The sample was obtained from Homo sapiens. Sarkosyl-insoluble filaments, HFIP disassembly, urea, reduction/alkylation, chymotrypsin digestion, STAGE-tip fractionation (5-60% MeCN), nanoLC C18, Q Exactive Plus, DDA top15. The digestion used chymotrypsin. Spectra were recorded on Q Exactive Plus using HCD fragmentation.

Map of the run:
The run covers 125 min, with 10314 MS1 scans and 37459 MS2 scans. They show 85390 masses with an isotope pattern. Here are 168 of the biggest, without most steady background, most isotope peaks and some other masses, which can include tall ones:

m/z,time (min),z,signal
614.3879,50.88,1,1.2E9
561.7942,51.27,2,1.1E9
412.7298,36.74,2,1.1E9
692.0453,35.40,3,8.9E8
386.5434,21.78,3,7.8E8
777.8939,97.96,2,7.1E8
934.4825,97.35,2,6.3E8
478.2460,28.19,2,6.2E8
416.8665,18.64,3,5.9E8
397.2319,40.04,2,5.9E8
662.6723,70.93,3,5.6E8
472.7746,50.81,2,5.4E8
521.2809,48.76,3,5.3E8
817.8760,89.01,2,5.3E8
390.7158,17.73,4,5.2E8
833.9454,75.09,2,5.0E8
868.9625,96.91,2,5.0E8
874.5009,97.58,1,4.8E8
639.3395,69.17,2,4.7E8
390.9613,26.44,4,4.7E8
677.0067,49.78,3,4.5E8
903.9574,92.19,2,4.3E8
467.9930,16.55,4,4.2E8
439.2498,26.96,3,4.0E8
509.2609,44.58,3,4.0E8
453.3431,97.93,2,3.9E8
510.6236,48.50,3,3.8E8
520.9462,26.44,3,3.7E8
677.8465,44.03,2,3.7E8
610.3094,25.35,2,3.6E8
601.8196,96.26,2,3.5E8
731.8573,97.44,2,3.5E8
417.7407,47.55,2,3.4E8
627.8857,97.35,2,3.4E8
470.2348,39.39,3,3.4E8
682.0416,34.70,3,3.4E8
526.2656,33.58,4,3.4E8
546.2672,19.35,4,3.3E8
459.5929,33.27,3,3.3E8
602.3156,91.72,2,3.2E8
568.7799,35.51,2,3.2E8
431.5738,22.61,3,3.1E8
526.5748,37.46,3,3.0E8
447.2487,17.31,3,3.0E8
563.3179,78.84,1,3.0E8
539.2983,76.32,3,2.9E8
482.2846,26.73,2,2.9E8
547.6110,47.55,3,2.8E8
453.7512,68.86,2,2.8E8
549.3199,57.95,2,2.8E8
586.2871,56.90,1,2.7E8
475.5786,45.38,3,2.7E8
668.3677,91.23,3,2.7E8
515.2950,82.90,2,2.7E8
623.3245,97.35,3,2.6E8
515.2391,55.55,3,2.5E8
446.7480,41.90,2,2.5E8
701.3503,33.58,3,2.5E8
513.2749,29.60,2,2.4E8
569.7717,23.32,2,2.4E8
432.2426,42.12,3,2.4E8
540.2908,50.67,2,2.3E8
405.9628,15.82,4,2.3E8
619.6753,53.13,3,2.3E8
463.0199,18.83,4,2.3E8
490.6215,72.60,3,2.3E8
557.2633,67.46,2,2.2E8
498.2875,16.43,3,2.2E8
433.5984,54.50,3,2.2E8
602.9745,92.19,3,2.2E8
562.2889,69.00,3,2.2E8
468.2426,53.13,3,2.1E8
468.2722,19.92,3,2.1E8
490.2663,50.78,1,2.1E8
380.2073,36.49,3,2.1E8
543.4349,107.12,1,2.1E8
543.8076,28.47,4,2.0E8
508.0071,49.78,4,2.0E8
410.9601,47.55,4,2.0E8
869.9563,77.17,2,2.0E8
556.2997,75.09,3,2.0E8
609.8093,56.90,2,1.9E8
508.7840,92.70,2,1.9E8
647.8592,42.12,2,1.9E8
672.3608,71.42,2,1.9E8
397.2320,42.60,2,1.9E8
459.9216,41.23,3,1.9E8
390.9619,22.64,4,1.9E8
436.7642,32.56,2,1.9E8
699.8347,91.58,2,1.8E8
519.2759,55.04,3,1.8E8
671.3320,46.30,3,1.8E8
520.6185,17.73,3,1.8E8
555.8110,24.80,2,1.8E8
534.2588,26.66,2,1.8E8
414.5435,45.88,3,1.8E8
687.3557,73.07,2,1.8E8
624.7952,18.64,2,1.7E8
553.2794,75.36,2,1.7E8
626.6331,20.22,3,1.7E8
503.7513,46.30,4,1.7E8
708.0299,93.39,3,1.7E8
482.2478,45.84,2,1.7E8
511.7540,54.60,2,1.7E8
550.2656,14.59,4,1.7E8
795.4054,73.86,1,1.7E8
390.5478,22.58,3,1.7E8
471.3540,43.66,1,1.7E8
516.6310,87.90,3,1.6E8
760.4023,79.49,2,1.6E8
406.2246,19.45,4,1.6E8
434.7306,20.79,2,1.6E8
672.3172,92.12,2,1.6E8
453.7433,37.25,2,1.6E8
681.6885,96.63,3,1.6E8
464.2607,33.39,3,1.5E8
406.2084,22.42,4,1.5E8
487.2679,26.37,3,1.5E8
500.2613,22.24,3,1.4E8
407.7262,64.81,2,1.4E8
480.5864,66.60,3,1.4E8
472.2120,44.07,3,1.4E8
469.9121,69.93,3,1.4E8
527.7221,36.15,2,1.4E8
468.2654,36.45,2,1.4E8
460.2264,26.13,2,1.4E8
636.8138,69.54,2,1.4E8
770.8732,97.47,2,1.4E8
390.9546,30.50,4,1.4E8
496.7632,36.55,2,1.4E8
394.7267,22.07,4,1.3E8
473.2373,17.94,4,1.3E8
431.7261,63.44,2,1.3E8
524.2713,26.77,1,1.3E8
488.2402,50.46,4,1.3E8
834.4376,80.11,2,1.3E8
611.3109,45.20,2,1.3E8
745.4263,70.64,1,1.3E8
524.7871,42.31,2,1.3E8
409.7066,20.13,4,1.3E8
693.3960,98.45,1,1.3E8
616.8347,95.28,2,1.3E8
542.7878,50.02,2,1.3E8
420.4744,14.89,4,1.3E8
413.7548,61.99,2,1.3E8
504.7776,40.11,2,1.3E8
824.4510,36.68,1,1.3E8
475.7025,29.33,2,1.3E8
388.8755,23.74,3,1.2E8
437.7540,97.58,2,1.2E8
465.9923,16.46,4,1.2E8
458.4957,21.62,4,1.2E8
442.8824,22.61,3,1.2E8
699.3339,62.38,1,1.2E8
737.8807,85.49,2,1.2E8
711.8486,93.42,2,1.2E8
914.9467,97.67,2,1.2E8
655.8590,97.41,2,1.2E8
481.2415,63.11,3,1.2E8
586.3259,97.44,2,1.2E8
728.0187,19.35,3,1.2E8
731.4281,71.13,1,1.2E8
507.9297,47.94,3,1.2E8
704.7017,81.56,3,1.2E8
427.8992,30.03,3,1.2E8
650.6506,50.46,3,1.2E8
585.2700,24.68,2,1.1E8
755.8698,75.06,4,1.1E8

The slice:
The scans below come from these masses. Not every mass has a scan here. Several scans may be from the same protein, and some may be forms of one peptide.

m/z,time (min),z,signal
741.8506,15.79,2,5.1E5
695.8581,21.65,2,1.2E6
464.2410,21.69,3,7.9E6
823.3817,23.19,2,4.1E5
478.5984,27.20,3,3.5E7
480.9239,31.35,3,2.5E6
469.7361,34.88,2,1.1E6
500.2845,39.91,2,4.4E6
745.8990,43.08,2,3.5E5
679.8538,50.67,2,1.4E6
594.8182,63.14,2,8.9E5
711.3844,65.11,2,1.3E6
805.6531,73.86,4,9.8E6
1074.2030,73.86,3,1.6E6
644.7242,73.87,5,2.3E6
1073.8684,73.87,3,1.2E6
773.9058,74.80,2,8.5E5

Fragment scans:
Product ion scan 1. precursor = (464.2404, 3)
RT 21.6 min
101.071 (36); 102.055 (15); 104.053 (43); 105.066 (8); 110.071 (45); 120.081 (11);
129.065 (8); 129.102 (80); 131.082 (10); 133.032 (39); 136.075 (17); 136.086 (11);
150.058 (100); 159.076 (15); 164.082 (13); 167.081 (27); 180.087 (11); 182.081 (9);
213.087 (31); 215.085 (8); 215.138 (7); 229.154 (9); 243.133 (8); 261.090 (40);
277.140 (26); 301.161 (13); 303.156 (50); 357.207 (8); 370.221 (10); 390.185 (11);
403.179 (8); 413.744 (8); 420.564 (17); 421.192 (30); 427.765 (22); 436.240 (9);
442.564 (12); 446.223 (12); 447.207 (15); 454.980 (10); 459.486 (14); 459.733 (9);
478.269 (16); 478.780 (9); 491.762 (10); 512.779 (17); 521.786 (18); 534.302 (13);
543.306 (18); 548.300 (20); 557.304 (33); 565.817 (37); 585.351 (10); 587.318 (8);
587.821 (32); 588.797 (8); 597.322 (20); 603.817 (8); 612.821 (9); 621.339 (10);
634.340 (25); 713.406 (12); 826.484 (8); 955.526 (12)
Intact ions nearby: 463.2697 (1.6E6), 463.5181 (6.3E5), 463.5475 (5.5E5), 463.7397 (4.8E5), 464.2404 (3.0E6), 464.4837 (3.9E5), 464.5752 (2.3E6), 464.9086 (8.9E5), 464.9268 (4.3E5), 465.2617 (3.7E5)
Marked peaks: 150.058 (y1 +M) | 370.221 (b3 +VNR) | 585.351 (b5 +SK) | 713.406 (b6 +Q) | 357.207 (b6++) | 826.484 (b7 +L) | 413.744 (b7++) | 955.526 (b8 +E) | 478.269 (b8++) | 521.786 (b9++ +S) | 557.304 (b10++ +A) | 621.339 (b11++ +Q) | 261.090 (y2-NH3) | 512.779 (b9-H2O++) | 548.300 (b10-H2O++) | 612.821 (b11-NH3++) | 101.071 (Q immonium) | 102.055 (E immonium) | 104.053 (M immonium)
Plausible peptides:
#1 VNRSKQLESAQM	almost certain, 99%
Protein: Kinesin heavy chain isoform 5C (KIF5C, O60282)

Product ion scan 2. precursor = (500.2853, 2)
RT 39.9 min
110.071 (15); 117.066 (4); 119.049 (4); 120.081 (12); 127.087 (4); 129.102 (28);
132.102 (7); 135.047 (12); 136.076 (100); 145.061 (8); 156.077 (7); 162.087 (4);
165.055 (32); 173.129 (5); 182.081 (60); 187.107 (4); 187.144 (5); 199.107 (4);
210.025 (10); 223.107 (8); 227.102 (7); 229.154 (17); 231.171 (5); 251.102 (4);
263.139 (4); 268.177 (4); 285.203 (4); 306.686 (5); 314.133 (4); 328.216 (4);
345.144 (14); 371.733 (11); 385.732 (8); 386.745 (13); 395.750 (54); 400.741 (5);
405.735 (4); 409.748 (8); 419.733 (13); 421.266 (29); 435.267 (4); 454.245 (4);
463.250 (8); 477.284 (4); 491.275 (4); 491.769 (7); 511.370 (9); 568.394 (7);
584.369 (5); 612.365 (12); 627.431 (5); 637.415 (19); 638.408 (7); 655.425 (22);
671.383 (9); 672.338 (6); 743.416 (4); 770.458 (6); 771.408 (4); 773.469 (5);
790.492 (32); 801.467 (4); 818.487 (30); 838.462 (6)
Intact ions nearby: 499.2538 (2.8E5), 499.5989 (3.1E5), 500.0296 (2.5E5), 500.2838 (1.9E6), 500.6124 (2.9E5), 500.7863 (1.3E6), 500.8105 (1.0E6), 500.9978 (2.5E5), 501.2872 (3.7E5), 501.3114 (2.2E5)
Marked peaks: 182.081 (y1 +Y) | 345.144 (y2 +Y) | 285.203 (b2 +KR) | 511.370 (b4 +IL) | 568.394 (b5 +G) | 655.425 (b6 +S) | 328.216 (b6++) | 818.487 (b7 +Y) | 409.748 (b7++) | 268.177 (b2-NH3) | 637.415 (b6-H2O) | 801.467 (b7-NH3) | 400.741 (b7-H2O++) | 627.431 (a6) | 790.492 (a7) | 491.275 (precursor-H2O++) | 491.769 (precursor-NH3++) | 117.066 (int GS-CO) | 145.061 (int GS) | 223.107 (int SY-CO) | 251.102 (int SY) | 136.076 (Y immonium)
Plausible peptides:
#1 KRILGSYY	almost certain, 99%
Protein: Mitochondrial coenzyme A transporter SLC25A42 (SLC25A42, Q86VD7)

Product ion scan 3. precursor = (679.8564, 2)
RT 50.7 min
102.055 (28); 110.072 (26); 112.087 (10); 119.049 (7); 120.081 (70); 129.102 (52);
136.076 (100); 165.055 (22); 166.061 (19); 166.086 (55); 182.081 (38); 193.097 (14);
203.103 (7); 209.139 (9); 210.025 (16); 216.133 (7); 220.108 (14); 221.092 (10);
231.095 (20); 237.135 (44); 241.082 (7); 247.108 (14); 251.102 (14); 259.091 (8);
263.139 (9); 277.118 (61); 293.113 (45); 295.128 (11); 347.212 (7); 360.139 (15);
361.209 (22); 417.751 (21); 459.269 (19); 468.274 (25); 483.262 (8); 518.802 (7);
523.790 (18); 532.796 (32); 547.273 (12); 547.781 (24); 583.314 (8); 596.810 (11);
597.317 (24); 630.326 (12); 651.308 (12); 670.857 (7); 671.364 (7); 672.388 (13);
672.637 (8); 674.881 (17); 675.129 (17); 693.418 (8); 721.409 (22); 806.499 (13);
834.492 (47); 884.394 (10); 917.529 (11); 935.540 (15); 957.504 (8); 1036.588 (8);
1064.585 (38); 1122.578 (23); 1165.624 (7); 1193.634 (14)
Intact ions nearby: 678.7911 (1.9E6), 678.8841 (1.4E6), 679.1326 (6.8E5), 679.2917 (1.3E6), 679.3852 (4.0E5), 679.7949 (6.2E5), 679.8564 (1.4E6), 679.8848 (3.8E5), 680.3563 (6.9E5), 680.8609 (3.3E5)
Marked peaks: 166.086 (y1 +F) | 295.128 (y2 +E) | 1122.578 (y9) | 630.326 (y10++ +H) | 237.135 (b2 +VH) | 721.409 (b6) | 361.209 (b6++) | 834.492 (b7 +I) | 417.751 (b7++) | 935.540 (b8 +T) | 468.274 (b8++) | 1064.585 (b9 +E) | 532.796 (b9++) | 1193.634 (b10 +E) | 597.317 (b10++) | 277.118 (y2-H2O) | 917.529 (b8-H2O) | 459.269 (b8-H2O++) | 523.790 (b9-H2O++) | 209.139 (a2) | 693.418 (a6) | 806.499 (a7) | 1036.588 (a9) | 670.857 (precursor-H2O++) | 241.082 (int EE-H2O) | 259.091 (int EE) | 360.139 (int TEE) | 102.055 (E immonium) | 110.072 (H immonium) | 112.087 (R-NH3 immonium) | 120.081 (F immonium) | 671.364 (precursor-H2O++ isotope)
Plausible peptides:
#1 VHQRTVITEEF	almost certain, 99%
Protein: Far upstream element-binding protein 3 (FUBP3, Q96I24)

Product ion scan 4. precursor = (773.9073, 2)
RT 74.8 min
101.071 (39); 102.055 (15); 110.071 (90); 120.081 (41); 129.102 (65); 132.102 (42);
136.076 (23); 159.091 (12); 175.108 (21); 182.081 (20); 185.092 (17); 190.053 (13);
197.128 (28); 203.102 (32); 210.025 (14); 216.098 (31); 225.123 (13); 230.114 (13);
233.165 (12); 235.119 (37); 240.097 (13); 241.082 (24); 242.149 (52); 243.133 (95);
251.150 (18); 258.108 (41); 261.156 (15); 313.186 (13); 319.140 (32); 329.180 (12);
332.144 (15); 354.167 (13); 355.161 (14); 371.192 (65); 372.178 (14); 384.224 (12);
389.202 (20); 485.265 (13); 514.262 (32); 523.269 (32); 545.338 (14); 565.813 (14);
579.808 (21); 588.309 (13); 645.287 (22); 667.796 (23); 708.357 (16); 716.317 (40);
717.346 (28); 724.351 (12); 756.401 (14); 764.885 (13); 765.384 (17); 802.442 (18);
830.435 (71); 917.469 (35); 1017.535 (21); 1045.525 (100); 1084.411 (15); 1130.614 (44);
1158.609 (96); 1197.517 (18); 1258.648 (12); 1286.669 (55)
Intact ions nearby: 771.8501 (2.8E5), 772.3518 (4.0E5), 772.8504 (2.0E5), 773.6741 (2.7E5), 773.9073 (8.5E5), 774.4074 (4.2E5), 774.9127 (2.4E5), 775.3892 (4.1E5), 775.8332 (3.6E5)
Marked peaks: 132.102 (y1 +L) | 389.202 (y3 +QE) | 203.102 (b2 +TT) | 588.309 (b5 +TQR) | 717.346 (b6 +E) | 830.435 (b7 +L) | 917.469 (b8 +S) | 1045.525 (b9 +Q) | 523.269 (b9++) | 1158.609 (b10 +L) | 579.808 (b10++) | 1286.669 (b11 +Q) | 708.357 (b12++ +E) | 243.133 (y2-H2O) | 371.192 (y3-H2O) | 372.178 (y3-NH3) | 485.265 (y4-NH3) | 185.092 (b2-H2O) | 514.262 (b9-H2O++) | 175.108 (a2) | 802.442 (a7) | 1017.535 (a9) | 1130.614 (a10) | 216.098 (int SQ) | 230.114 (int TQ) | 240.097 (int QE-H2O) | 242.149 (int QL) | 258.108 (int QE) | 329.180 (int LSQ) | 101.071 (Q immonium) | 102.055 (E immonium)
Plausible peptides:
#1 TTTQRELSQLQEL	almost certain, 99%
Protein: Kinesin heavy chain isoform 5C (KIF5C, O60282)

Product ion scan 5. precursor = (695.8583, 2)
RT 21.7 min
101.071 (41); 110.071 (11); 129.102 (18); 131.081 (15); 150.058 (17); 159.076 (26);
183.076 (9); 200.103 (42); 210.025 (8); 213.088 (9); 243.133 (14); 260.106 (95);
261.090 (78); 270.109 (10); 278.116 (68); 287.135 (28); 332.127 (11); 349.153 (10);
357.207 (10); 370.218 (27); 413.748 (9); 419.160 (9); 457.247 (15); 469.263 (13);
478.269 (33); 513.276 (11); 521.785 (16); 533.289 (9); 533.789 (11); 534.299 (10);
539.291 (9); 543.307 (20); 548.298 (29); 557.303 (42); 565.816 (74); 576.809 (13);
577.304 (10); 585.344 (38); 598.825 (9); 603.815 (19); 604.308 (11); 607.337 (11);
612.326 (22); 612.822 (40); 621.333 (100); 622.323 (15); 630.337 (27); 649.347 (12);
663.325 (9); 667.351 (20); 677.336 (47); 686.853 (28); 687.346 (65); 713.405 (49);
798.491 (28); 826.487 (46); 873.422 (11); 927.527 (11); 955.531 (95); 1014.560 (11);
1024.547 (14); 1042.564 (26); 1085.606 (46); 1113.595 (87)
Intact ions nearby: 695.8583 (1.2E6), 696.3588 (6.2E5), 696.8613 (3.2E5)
The same neutral mass as scan 1, at another charge and at about the same time. The peaks in common include that scan's b7, b7++, b8, b8++, b9++, b10++, b11++ and y1.
Marked peaks: 150.058 (y1 +M) | 278.116 (y2 +Q) | 349.153 (y3 +A) | 370.218 (b3 +VNR) | 457.247 (b4 +S) | 585.344 (b5 +K) | 713.405 (b6 +Q) | 357.207 (b6++) | 826.487 (b7 +L) | 413.748 (b7++) | 955.531 (b8 +E) | 478.269 (b8++) | 1042.564 (b9 +S) | 521.785 (b9++) | 1113.595 (b10 +A) | 557.303 (b10++) | 621.333 (b11++ +Q) | 260.106 (y2-H2O) | 261.090 (y2-NH3) | 332.127 (y3-NH3) | 419.160 (y4-NH3) | 469.263 (b8-H2O++) | 1024.547 (b9-H2O) | 513.276 (b9-NH3++) | 548.298 (b10-H2O++) | 612.326 (b11-H2O++) | 612.822 (b11-NH3++) | 798.491 (a7) | 1014.560 (a9) | 1085.606 (a10) | 686.853 (precursor-H2O++) | 687.346 (precursor-NH3++) | 131.081 (int SA-CO) | 159.076 (int SA) | 200.103 (int AQ) | 243.133 (int LE) | 287.135 (int SAQ) | 101.071 (Q immonium)
Plausible peptides:
#1 VNRSKQLESAQM	almost certain, 99%
Protein: Kinesin heavy chain isoform 5C (KIF5C, O60282)

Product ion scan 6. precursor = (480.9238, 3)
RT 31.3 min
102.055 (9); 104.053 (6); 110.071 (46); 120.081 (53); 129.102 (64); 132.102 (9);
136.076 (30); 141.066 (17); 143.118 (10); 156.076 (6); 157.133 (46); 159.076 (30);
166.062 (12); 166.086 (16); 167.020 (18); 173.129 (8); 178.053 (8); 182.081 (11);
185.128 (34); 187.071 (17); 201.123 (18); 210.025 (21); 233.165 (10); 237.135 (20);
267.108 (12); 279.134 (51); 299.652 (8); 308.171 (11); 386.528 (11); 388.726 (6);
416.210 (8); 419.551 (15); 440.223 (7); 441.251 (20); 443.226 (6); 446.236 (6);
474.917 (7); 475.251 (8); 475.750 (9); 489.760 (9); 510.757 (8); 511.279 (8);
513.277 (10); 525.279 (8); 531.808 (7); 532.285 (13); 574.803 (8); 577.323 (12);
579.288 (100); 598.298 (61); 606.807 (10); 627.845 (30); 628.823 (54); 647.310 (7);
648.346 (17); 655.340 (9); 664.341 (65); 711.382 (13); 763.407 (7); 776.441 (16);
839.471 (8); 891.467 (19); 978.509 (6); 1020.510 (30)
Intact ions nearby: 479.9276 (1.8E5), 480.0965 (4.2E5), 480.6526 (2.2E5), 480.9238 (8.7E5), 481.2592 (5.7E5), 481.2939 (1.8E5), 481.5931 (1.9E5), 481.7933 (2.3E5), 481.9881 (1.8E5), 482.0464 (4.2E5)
Marked peaks: 182.081 (y1 +Y) | 279.134 (y2 +P) | 648.346 (y5 +NRV) | 776.441 (y6 +K) | 388.726 (y6++) | 891.467 (y7 +D) | 446.236 (y7++) | 1020.510 (y8 +E) | 510.757 (y8++) | 579.288 (y9++ +H) | 386.528 (y9+++) | 628.823 (y10++ +V) | 419.551 (y10+++) | 664.341 (y11++ +A) | 443.226 (y11+++) | 185.128 (b2 +LA) | 532.285 (b9++) | 655.340 (y11-H2O++) | 647.310 (b6-H2O) | 157.133 (a2) | 474.917 (precursor-H2O+++) | 475.251 (precursor-NH3+++) | 237.135 (int VH) | 267.108 (int HE) | 308.171 (int AVH) | 102.055 (E immonium) | 110.071 (H immonium) | 136.076 (Y immonium)
Plausible peptides:
#1 LAVHEDKNRVPY	almost certain, 99%
Protein: Kinesin heavy chain isoform 5C (KIF5C, O60282)

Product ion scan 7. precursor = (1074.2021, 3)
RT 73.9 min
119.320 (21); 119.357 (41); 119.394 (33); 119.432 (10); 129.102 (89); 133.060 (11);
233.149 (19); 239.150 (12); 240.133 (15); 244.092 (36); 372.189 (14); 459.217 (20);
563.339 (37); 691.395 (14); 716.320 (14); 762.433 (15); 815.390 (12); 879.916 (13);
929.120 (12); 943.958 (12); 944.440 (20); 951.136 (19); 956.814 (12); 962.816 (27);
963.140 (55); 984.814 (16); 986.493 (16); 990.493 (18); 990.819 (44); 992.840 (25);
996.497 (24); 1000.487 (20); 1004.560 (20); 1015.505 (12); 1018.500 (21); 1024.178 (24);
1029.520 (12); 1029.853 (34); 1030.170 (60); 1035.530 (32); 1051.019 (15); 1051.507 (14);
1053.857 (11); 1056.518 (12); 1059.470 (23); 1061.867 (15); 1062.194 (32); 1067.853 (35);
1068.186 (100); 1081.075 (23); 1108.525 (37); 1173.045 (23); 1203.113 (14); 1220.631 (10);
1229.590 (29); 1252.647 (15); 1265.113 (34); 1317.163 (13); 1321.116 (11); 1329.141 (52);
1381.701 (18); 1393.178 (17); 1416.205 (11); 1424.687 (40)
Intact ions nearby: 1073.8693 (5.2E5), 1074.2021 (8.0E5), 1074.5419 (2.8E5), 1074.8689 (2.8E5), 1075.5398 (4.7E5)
Marked peaks: 233.149 (y2 +TL) | 563.339 (y5 +KTT) | 691.395 (y6 +Q) | 762.433 (y7 +A) | 1004.560 (y9 +EL) | 1220.631 (y11 +TD) | 1081.075 (y19++) | 1203.113 (y21++ +ED) | 1252.647 (y22++ +V) | 1317.163 (y23++ +E) | 992.840 (y26+++ +KSQ) | 1035.530 (y27+++ +Q) | 244.092 (b2 +DQ) | 372.189 (b3 +K) | 459.217 (b4 +S) | 716.320 (b6 +QE) | 815.390 (b7 +V) | 944.440 (b8 +E) | 1059.470 (b9 +D) | 879.916 (b15++) | 943.958 (b16++ +Q) | 1000.487 (b17++ +L) | 1051.019 (b18++ +T) | 1108.525 (b19++ +D) | 1173.045 (b20++ +E) | 1229.590 (b21++ +L) | 1265.113 (b22++ +A) | 1329.141 (b23++ +Q) | 1393.178 (b24++ +K) | 1416.205 (y25-NH3++) | 1067.853 (precursor-H2O+++) | 1068.186 (precursor-NH3+++)
Plausible peptides:
#1 DQKSQEVEDKTRANEQLTDELAQKTTTL as its M+1 isotope	almost certain, 99%
Protein: Kinesin heavy chain isoform 5C (KIF5C, O60282)

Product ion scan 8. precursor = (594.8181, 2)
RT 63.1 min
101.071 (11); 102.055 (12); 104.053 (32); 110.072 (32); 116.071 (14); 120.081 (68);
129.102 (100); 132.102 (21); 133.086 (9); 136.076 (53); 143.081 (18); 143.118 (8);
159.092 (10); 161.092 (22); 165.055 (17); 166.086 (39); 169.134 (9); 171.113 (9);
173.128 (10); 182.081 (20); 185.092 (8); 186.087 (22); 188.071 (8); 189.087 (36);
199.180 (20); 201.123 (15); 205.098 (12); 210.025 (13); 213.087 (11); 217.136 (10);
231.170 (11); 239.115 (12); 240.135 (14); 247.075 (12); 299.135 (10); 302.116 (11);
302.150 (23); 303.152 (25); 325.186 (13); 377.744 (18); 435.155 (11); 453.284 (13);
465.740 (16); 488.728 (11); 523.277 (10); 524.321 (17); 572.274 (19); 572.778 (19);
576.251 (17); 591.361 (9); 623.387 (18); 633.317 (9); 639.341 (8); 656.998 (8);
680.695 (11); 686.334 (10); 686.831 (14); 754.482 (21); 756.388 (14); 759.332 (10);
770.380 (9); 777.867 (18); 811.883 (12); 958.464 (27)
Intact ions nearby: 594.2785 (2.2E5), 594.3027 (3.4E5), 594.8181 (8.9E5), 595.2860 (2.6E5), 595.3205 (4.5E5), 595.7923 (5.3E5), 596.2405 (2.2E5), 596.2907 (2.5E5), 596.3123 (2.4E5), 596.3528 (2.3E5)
Marked peaks: 132.102 (y1 +L) | 231.170 (y2 +V) | 754.482 (y7) | 377.744 (y7++) | 189.087 (b2 +ST) | 435.155 (b4 +MD) | 759.332 (b7 +PVQ) | 958.464 (b9 +KA) | 302.116 (b3-H2O) | 161.092 (a2) | 101.071 (Q immonium) | 104.053 (M immonium)
Plausible peptides:
#1 STMDPVQKAVL	about even, 50%
#2 STMDPVQKAVI	about even, 50%
Leucine and isoleucine cannot be told apart here.
Protein: Zinc finger protein 385A (ZNF385A, Q96PM9) (or a close relative)

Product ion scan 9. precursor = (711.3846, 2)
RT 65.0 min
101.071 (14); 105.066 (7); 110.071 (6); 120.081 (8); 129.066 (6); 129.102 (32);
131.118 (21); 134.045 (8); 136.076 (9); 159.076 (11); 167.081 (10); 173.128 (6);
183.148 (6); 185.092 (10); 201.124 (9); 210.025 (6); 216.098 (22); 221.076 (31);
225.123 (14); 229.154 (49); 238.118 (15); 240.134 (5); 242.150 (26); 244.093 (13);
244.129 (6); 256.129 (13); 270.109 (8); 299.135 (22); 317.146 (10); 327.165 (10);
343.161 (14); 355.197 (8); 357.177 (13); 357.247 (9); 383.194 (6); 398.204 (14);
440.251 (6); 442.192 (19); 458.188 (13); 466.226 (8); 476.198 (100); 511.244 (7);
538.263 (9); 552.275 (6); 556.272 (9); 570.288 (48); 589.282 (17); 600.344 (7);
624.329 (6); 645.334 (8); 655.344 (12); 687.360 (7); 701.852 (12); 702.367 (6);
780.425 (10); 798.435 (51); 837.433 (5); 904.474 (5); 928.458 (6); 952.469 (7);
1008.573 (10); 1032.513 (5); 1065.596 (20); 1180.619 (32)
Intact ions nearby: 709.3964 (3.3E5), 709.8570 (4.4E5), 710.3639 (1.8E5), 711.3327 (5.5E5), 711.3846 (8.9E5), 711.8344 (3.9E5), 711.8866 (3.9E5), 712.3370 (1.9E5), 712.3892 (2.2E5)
Marked peaks: 229.154 (y2 +PL) | 357.247 (y3 +K) | 798.435 (y8) | 1008.573 (y10 +PL) | 1065.596 (y11 +G) | 1180.619 (y12 +D) | 242.150 (b2 +IQ) | 357.177 (b3 +D) | 511.244 (b5 +GP) | 624.329 (b6 +L) | 780.425 (y8-H2O) | 225.123 (b2-NH3) | 238.118 (int PTG-H2O) | 244.093 (int GAD) | 256.129 (int PTG) | 270.109 (int DGP) | 327.165 (int PTGA) | 383.194 (int DGPL) | 442.192 (int PTGAD) | 570.288 (int PTGADK) | 101.071 (Q immonium)
Plausible peptides:
#1 IQDGPLPTGADKPL	almost certain, 99%
Protein: Far upstream element-binding protein 3 (FUBP3, Q96I24)

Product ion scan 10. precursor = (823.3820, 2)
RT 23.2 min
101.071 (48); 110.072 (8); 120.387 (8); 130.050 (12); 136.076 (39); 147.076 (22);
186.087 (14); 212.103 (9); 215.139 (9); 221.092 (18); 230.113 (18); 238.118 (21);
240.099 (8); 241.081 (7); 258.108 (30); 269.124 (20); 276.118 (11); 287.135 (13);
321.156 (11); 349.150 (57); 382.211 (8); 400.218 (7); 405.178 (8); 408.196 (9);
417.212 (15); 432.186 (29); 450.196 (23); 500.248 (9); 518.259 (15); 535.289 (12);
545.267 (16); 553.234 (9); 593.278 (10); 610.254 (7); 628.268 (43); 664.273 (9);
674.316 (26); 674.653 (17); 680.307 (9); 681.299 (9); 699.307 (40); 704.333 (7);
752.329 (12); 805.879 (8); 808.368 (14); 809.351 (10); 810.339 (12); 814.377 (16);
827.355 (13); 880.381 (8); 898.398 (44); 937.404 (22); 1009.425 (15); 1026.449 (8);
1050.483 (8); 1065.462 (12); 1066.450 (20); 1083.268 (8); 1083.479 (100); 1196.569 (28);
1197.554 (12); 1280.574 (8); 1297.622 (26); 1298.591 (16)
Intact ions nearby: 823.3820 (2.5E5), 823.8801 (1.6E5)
Marked peaks: 147.076 (y1 +Q) | 276.118 (y2 +E) | 628.268 (y5 +HSQ) | 699.307 (y6 +A) | 827.355 (y7 +Q) | 898.398 (y8 +A) | 1026.449 (y9 +Q) | 1083.479 (y10 +G) | 1196.569 (y11 +L) | 1297.622 (y12 +T) | 221.092 (b2 +YG) | 349.150 (b3 +Q) | 450.196 (b4 +T) | 130.050 (y1-NH3) | 258.108 (y2-H2O) | 610.254 (y5-H2O) | 681.299 (y6-H2O) | 809.351 (y7-H2O) | 810.339 (y7-NH3) | 405.178 (y7-H2O++) | 880.381 (y8-H2O) | 1009.425 (y9-NH3) | 1065.462 (y10-H2O) | 1066.450 (y10-NH3) | 1280.574 (y12-NH3) | 704.333 (y13-H2O++) | 432.186 (b4-H2O) | 545.267 (b5-H2O) | 321.156 (a3) | 814.377 (precursor-H2O++) | 186.087 (int GQ) | 212.103 (int QT-H2O) | 215.139 (int TL) | 230.113 (int QT) | 269.124 (int GQT-H2O) | 287.135 (int GQT) | 400.218 (int GQTL) | 408.196 (int AQAH) | 101.071 (Q immonium) | 110.072 (H immonium) | 136.076 (Y immonium)
Plausible peptides:
#1 YGQTLGQAQAHSQEQ	almost certain, 99%
Protein: Far upstream element-binding protein 3 (FUBP3, Q96I24)

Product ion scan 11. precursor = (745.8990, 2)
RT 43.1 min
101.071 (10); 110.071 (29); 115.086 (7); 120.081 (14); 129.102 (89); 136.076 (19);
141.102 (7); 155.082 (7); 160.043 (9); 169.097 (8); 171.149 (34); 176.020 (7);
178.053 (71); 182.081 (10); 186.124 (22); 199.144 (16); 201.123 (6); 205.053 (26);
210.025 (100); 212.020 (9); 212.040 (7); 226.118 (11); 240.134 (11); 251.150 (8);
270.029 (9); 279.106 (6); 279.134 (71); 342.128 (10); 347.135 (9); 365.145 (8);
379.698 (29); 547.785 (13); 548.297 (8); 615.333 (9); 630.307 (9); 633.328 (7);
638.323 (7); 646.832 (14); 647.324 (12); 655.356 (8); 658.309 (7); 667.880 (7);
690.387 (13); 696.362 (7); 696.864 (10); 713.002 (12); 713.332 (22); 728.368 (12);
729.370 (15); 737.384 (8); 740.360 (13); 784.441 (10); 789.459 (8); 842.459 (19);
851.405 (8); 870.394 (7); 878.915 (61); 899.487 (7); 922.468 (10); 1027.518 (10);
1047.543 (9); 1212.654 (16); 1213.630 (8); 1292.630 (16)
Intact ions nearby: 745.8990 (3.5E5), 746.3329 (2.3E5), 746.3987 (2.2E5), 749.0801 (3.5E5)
Marked peaks: 182.081 (y1 +Y) | 279.134 (y2 +P) | 186.124 (b2 +KG) | 630.307 (b6) | 729.370 (b7 +V) | 842.459 (b8 +I) | 899.487 (b9 +G) | 1212.654 (b12 +QGK) | 655.356 (b13++ +P) | 169.097 (b2-NH3) | 737.384 (precursor-NH3++) | 101.071 (Q immonium) | 136.076 (Y immonium)
Plausible peptides:
#1 KGDETVVIGQGKPY	almost certain, 99%
Protein: Kinesin heavy chain isoform 5C (KIF5C, O60282)

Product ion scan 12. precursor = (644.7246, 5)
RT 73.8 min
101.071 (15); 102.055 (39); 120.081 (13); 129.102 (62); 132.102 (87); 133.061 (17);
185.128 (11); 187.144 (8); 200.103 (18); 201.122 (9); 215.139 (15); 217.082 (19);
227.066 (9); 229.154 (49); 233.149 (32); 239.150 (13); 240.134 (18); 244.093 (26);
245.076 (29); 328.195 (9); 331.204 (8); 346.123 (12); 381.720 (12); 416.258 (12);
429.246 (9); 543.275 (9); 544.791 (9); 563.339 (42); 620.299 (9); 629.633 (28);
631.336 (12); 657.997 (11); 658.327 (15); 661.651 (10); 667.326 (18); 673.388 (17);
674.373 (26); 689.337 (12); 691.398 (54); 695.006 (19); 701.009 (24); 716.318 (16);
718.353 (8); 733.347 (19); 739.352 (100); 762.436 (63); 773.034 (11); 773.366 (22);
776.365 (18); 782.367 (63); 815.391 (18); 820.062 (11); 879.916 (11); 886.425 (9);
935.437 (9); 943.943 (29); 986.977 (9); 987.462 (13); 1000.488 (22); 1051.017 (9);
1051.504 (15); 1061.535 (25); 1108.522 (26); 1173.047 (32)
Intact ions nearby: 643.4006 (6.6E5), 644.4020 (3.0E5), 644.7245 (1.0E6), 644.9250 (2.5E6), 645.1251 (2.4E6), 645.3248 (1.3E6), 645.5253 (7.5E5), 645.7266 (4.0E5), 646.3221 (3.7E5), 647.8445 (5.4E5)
Marked peaks: 132.102 (y1 +L) | 233.149 (y2 +T) | 563.339 (y5 +KTT) | 691.398 (y6 +Q) | 762.436 (y7 +A) | 381.720 (y7++) | 244.093 (b2 +DQ) | 716.318 (b6) | 815.391 (b7 +V) | 879.916 (b15++) | 943.943 (b16++ +Q) | 629.633 (b16+++) | 1000.488 (b17++ +L) | 667.326 (b17+++) | 1051.017 (b18++ +T) | 701.009 (b18+++) | 1108.522 (b19++ +D) | 739.352 (b19+++) | 1173.047 (b20++ +E) | 782.367 (b20+++) | 820.062 (b21+++ +L) | 886.425 (b23+++ +AQ) | 215.139 (y2-H2O) | 673.388 (y6-H2O) | 674.373 (y6-NH3) | 227.066 (b2-NH3) | 935.437 (b16-NH3++) | 185.128 (int LA) | 200.103 (int AQ) | 217.082 (int TD) | 245.076 (int ED) | 328.195 (int AQK) | 346.123 (int TDE) | 429.246 (int AQKT) | 101.071 (Q immonium) | 102.055 (E immonium)
Plausible peptides:
#1 DQKSQEVEDKTRANEQLTDELAQKTTTL	almost certain, 99%
Protein: Kinesin heavy chain isoform 5C (KIF5C, O60282)

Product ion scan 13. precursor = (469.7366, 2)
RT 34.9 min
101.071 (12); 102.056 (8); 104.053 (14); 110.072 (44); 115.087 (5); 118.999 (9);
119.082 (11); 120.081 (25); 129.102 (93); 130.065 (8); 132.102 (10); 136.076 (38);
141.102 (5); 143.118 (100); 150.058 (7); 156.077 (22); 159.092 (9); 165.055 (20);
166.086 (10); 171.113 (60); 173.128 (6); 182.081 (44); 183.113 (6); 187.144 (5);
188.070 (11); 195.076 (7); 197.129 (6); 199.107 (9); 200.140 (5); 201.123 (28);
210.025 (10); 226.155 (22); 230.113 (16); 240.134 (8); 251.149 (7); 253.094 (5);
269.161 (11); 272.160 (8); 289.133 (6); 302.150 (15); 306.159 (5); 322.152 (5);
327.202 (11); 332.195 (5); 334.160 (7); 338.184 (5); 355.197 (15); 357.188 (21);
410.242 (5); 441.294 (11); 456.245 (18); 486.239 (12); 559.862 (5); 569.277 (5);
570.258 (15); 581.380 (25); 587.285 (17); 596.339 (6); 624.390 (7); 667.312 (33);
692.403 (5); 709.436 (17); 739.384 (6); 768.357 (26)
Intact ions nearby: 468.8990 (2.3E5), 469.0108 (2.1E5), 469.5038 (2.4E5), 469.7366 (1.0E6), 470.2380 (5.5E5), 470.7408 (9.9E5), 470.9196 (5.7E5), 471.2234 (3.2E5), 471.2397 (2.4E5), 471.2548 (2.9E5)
Marked peaks: 156.077 (y1 +H) | 570.258 (y4 +EER) | 667.312 (y5 +P) | 334.160 (y5++) | 768.357 (y6 +T) | 171.113 (b2 +AV) | 272.160 (b3 +T) | 143.118 (a2) | 102.056 (E immonium) | 110.072 (H immonium)
Plausible peptides:
#1 AVTPEERH	about even, 50%
#2 AVTPKEMY	less likely, 10%
#3 another sequence or form	about even, 40%
The fragments do not clearly separate these candidates.

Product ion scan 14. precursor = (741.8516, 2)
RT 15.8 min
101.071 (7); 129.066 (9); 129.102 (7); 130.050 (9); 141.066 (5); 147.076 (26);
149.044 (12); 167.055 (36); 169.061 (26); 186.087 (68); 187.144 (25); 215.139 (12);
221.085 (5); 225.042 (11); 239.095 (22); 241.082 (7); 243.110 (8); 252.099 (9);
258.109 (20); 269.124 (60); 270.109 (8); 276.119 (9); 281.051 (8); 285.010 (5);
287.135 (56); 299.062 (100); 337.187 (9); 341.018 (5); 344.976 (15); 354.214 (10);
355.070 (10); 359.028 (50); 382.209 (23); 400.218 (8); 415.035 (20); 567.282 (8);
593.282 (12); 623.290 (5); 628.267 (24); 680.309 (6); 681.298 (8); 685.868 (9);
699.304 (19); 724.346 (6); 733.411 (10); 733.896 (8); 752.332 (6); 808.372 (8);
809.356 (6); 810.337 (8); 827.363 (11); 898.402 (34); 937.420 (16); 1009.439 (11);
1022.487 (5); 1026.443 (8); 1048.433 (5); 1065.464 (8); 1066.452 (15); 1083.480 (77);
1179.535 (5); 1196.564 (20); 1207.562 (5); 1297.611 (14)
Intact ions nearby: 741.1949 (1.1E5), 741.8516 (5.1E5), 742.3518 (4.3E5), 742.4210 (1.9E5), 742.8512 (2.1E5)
Against scan 10, this peptide measures about 163.06 Da lighter. The peaks in common include scan 10's y2, y5, y6, y7, y8, y10, y11 and y12. Shifted by that mass: that scan's b3 to 186.087 (b2 here), b4 to 287.135 (b3 here).
Marked peaks: 147.076 (y1 +Q) | 276.119 (y2 +E) | 628.267 (y5 +HSQ) | 699.304 (y6 +A) | 827.363 (y7 +Q) | 898.402 (y8 +A) | 1083.480 (y10 +GQ) | 1196.564 (y11 +L) | 1297.611 (y12 +T) | 186.087 (b2 +GQ) | 287.135 (b3 +T) | 400.218 (b4 +L) | 129.066 (y1-H2O) | 130.050 (y1-NH3) | 258.109 (y2-H2O) | 681.298 (y6-H2O) | 809.356 (y7-H2O) | 810.337 (y7-NH3) | 1009.439 (y9-NH3) | 1065.464 (y10-H2O) | 1066.452 (y10-NH3) | 1179.535 (y11-NH3) | 169.061 (b2-NH3) | 269.124 (b3-H2O) | 270.109 (b3-NH3) | 382.209 (b4-H2O) | 187.144 (int TL-CO) | 215.139 (int TL) | 101.071 (Q immonium)
Plausible peptides:
#1 GQTLGQAQAHSQEQ	almost certain, 99%
Protein: Far upstream element-binding protein 3 (FUBP3, Q96I24)

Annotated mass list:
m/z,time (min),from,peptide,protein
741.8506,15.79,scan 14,GQTLGQAQAHSQEQ,FUBP3
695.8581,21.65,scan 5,VNRSKQLESAQM,KIF5C
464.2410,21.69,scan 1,VNRSKQLESAQM,KIF5C
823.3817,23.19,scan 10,YGQTLGQAQAHSQEQ,FUBP3
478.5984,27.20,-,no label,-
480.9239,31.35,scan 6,LAVHEDKNRVPY,KIF5C
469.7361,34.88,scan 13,AVTPEERH (uncertain),-
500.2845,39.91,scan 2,KRILGSYY,SLC25A42
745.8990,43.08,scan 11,KGDETVVIGQGKPY,KIF5C
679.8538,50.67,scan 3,VHQRTVITEEF,FUBP3
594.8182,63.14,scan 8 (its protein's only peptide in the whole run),STMDPVQKAVL (I or L uncertain),ZNF385A (or a close relative) (rests on one peptide)
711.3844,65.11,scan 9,IQDGPLPTGADKPL,FUBP3
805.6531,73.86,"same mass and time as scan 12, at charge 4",DQKSQEVEDKTRANEQLTDELAQKTTTL,KIF5C
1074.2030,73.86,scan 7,DQKSQEVEDKTRANEQLTDELAQKTTTL as its M+1 isotope,KIF5C
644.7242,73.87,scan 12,DQKSQEVEDKTRANEQLTDELAQKTTTL,KIF5C
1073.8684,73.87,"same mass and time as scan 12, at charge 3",DQKSQEVEDKTRANEQLTDELAQKTTTL,KIF5C
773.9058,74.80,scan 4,TTTQRELSQLQEL,KIF5C

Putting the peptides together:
- Scans 1, 4, 5, 6, 7, 11 and 12: 5 peptides of Kinesin heavy chain isoform 5C (KIF5C, O60282). These scans cover residues 34-47, 154-165, 499-539 and 602-613 of its 957 residues.
- Scans 3, 9, 10 and 14: 4 peptides of Far upstream element-binding protein 3 (FUBP3, Q96I24). These scans cover residues 72-82, 199-212 and 558-572 of its 572 residues.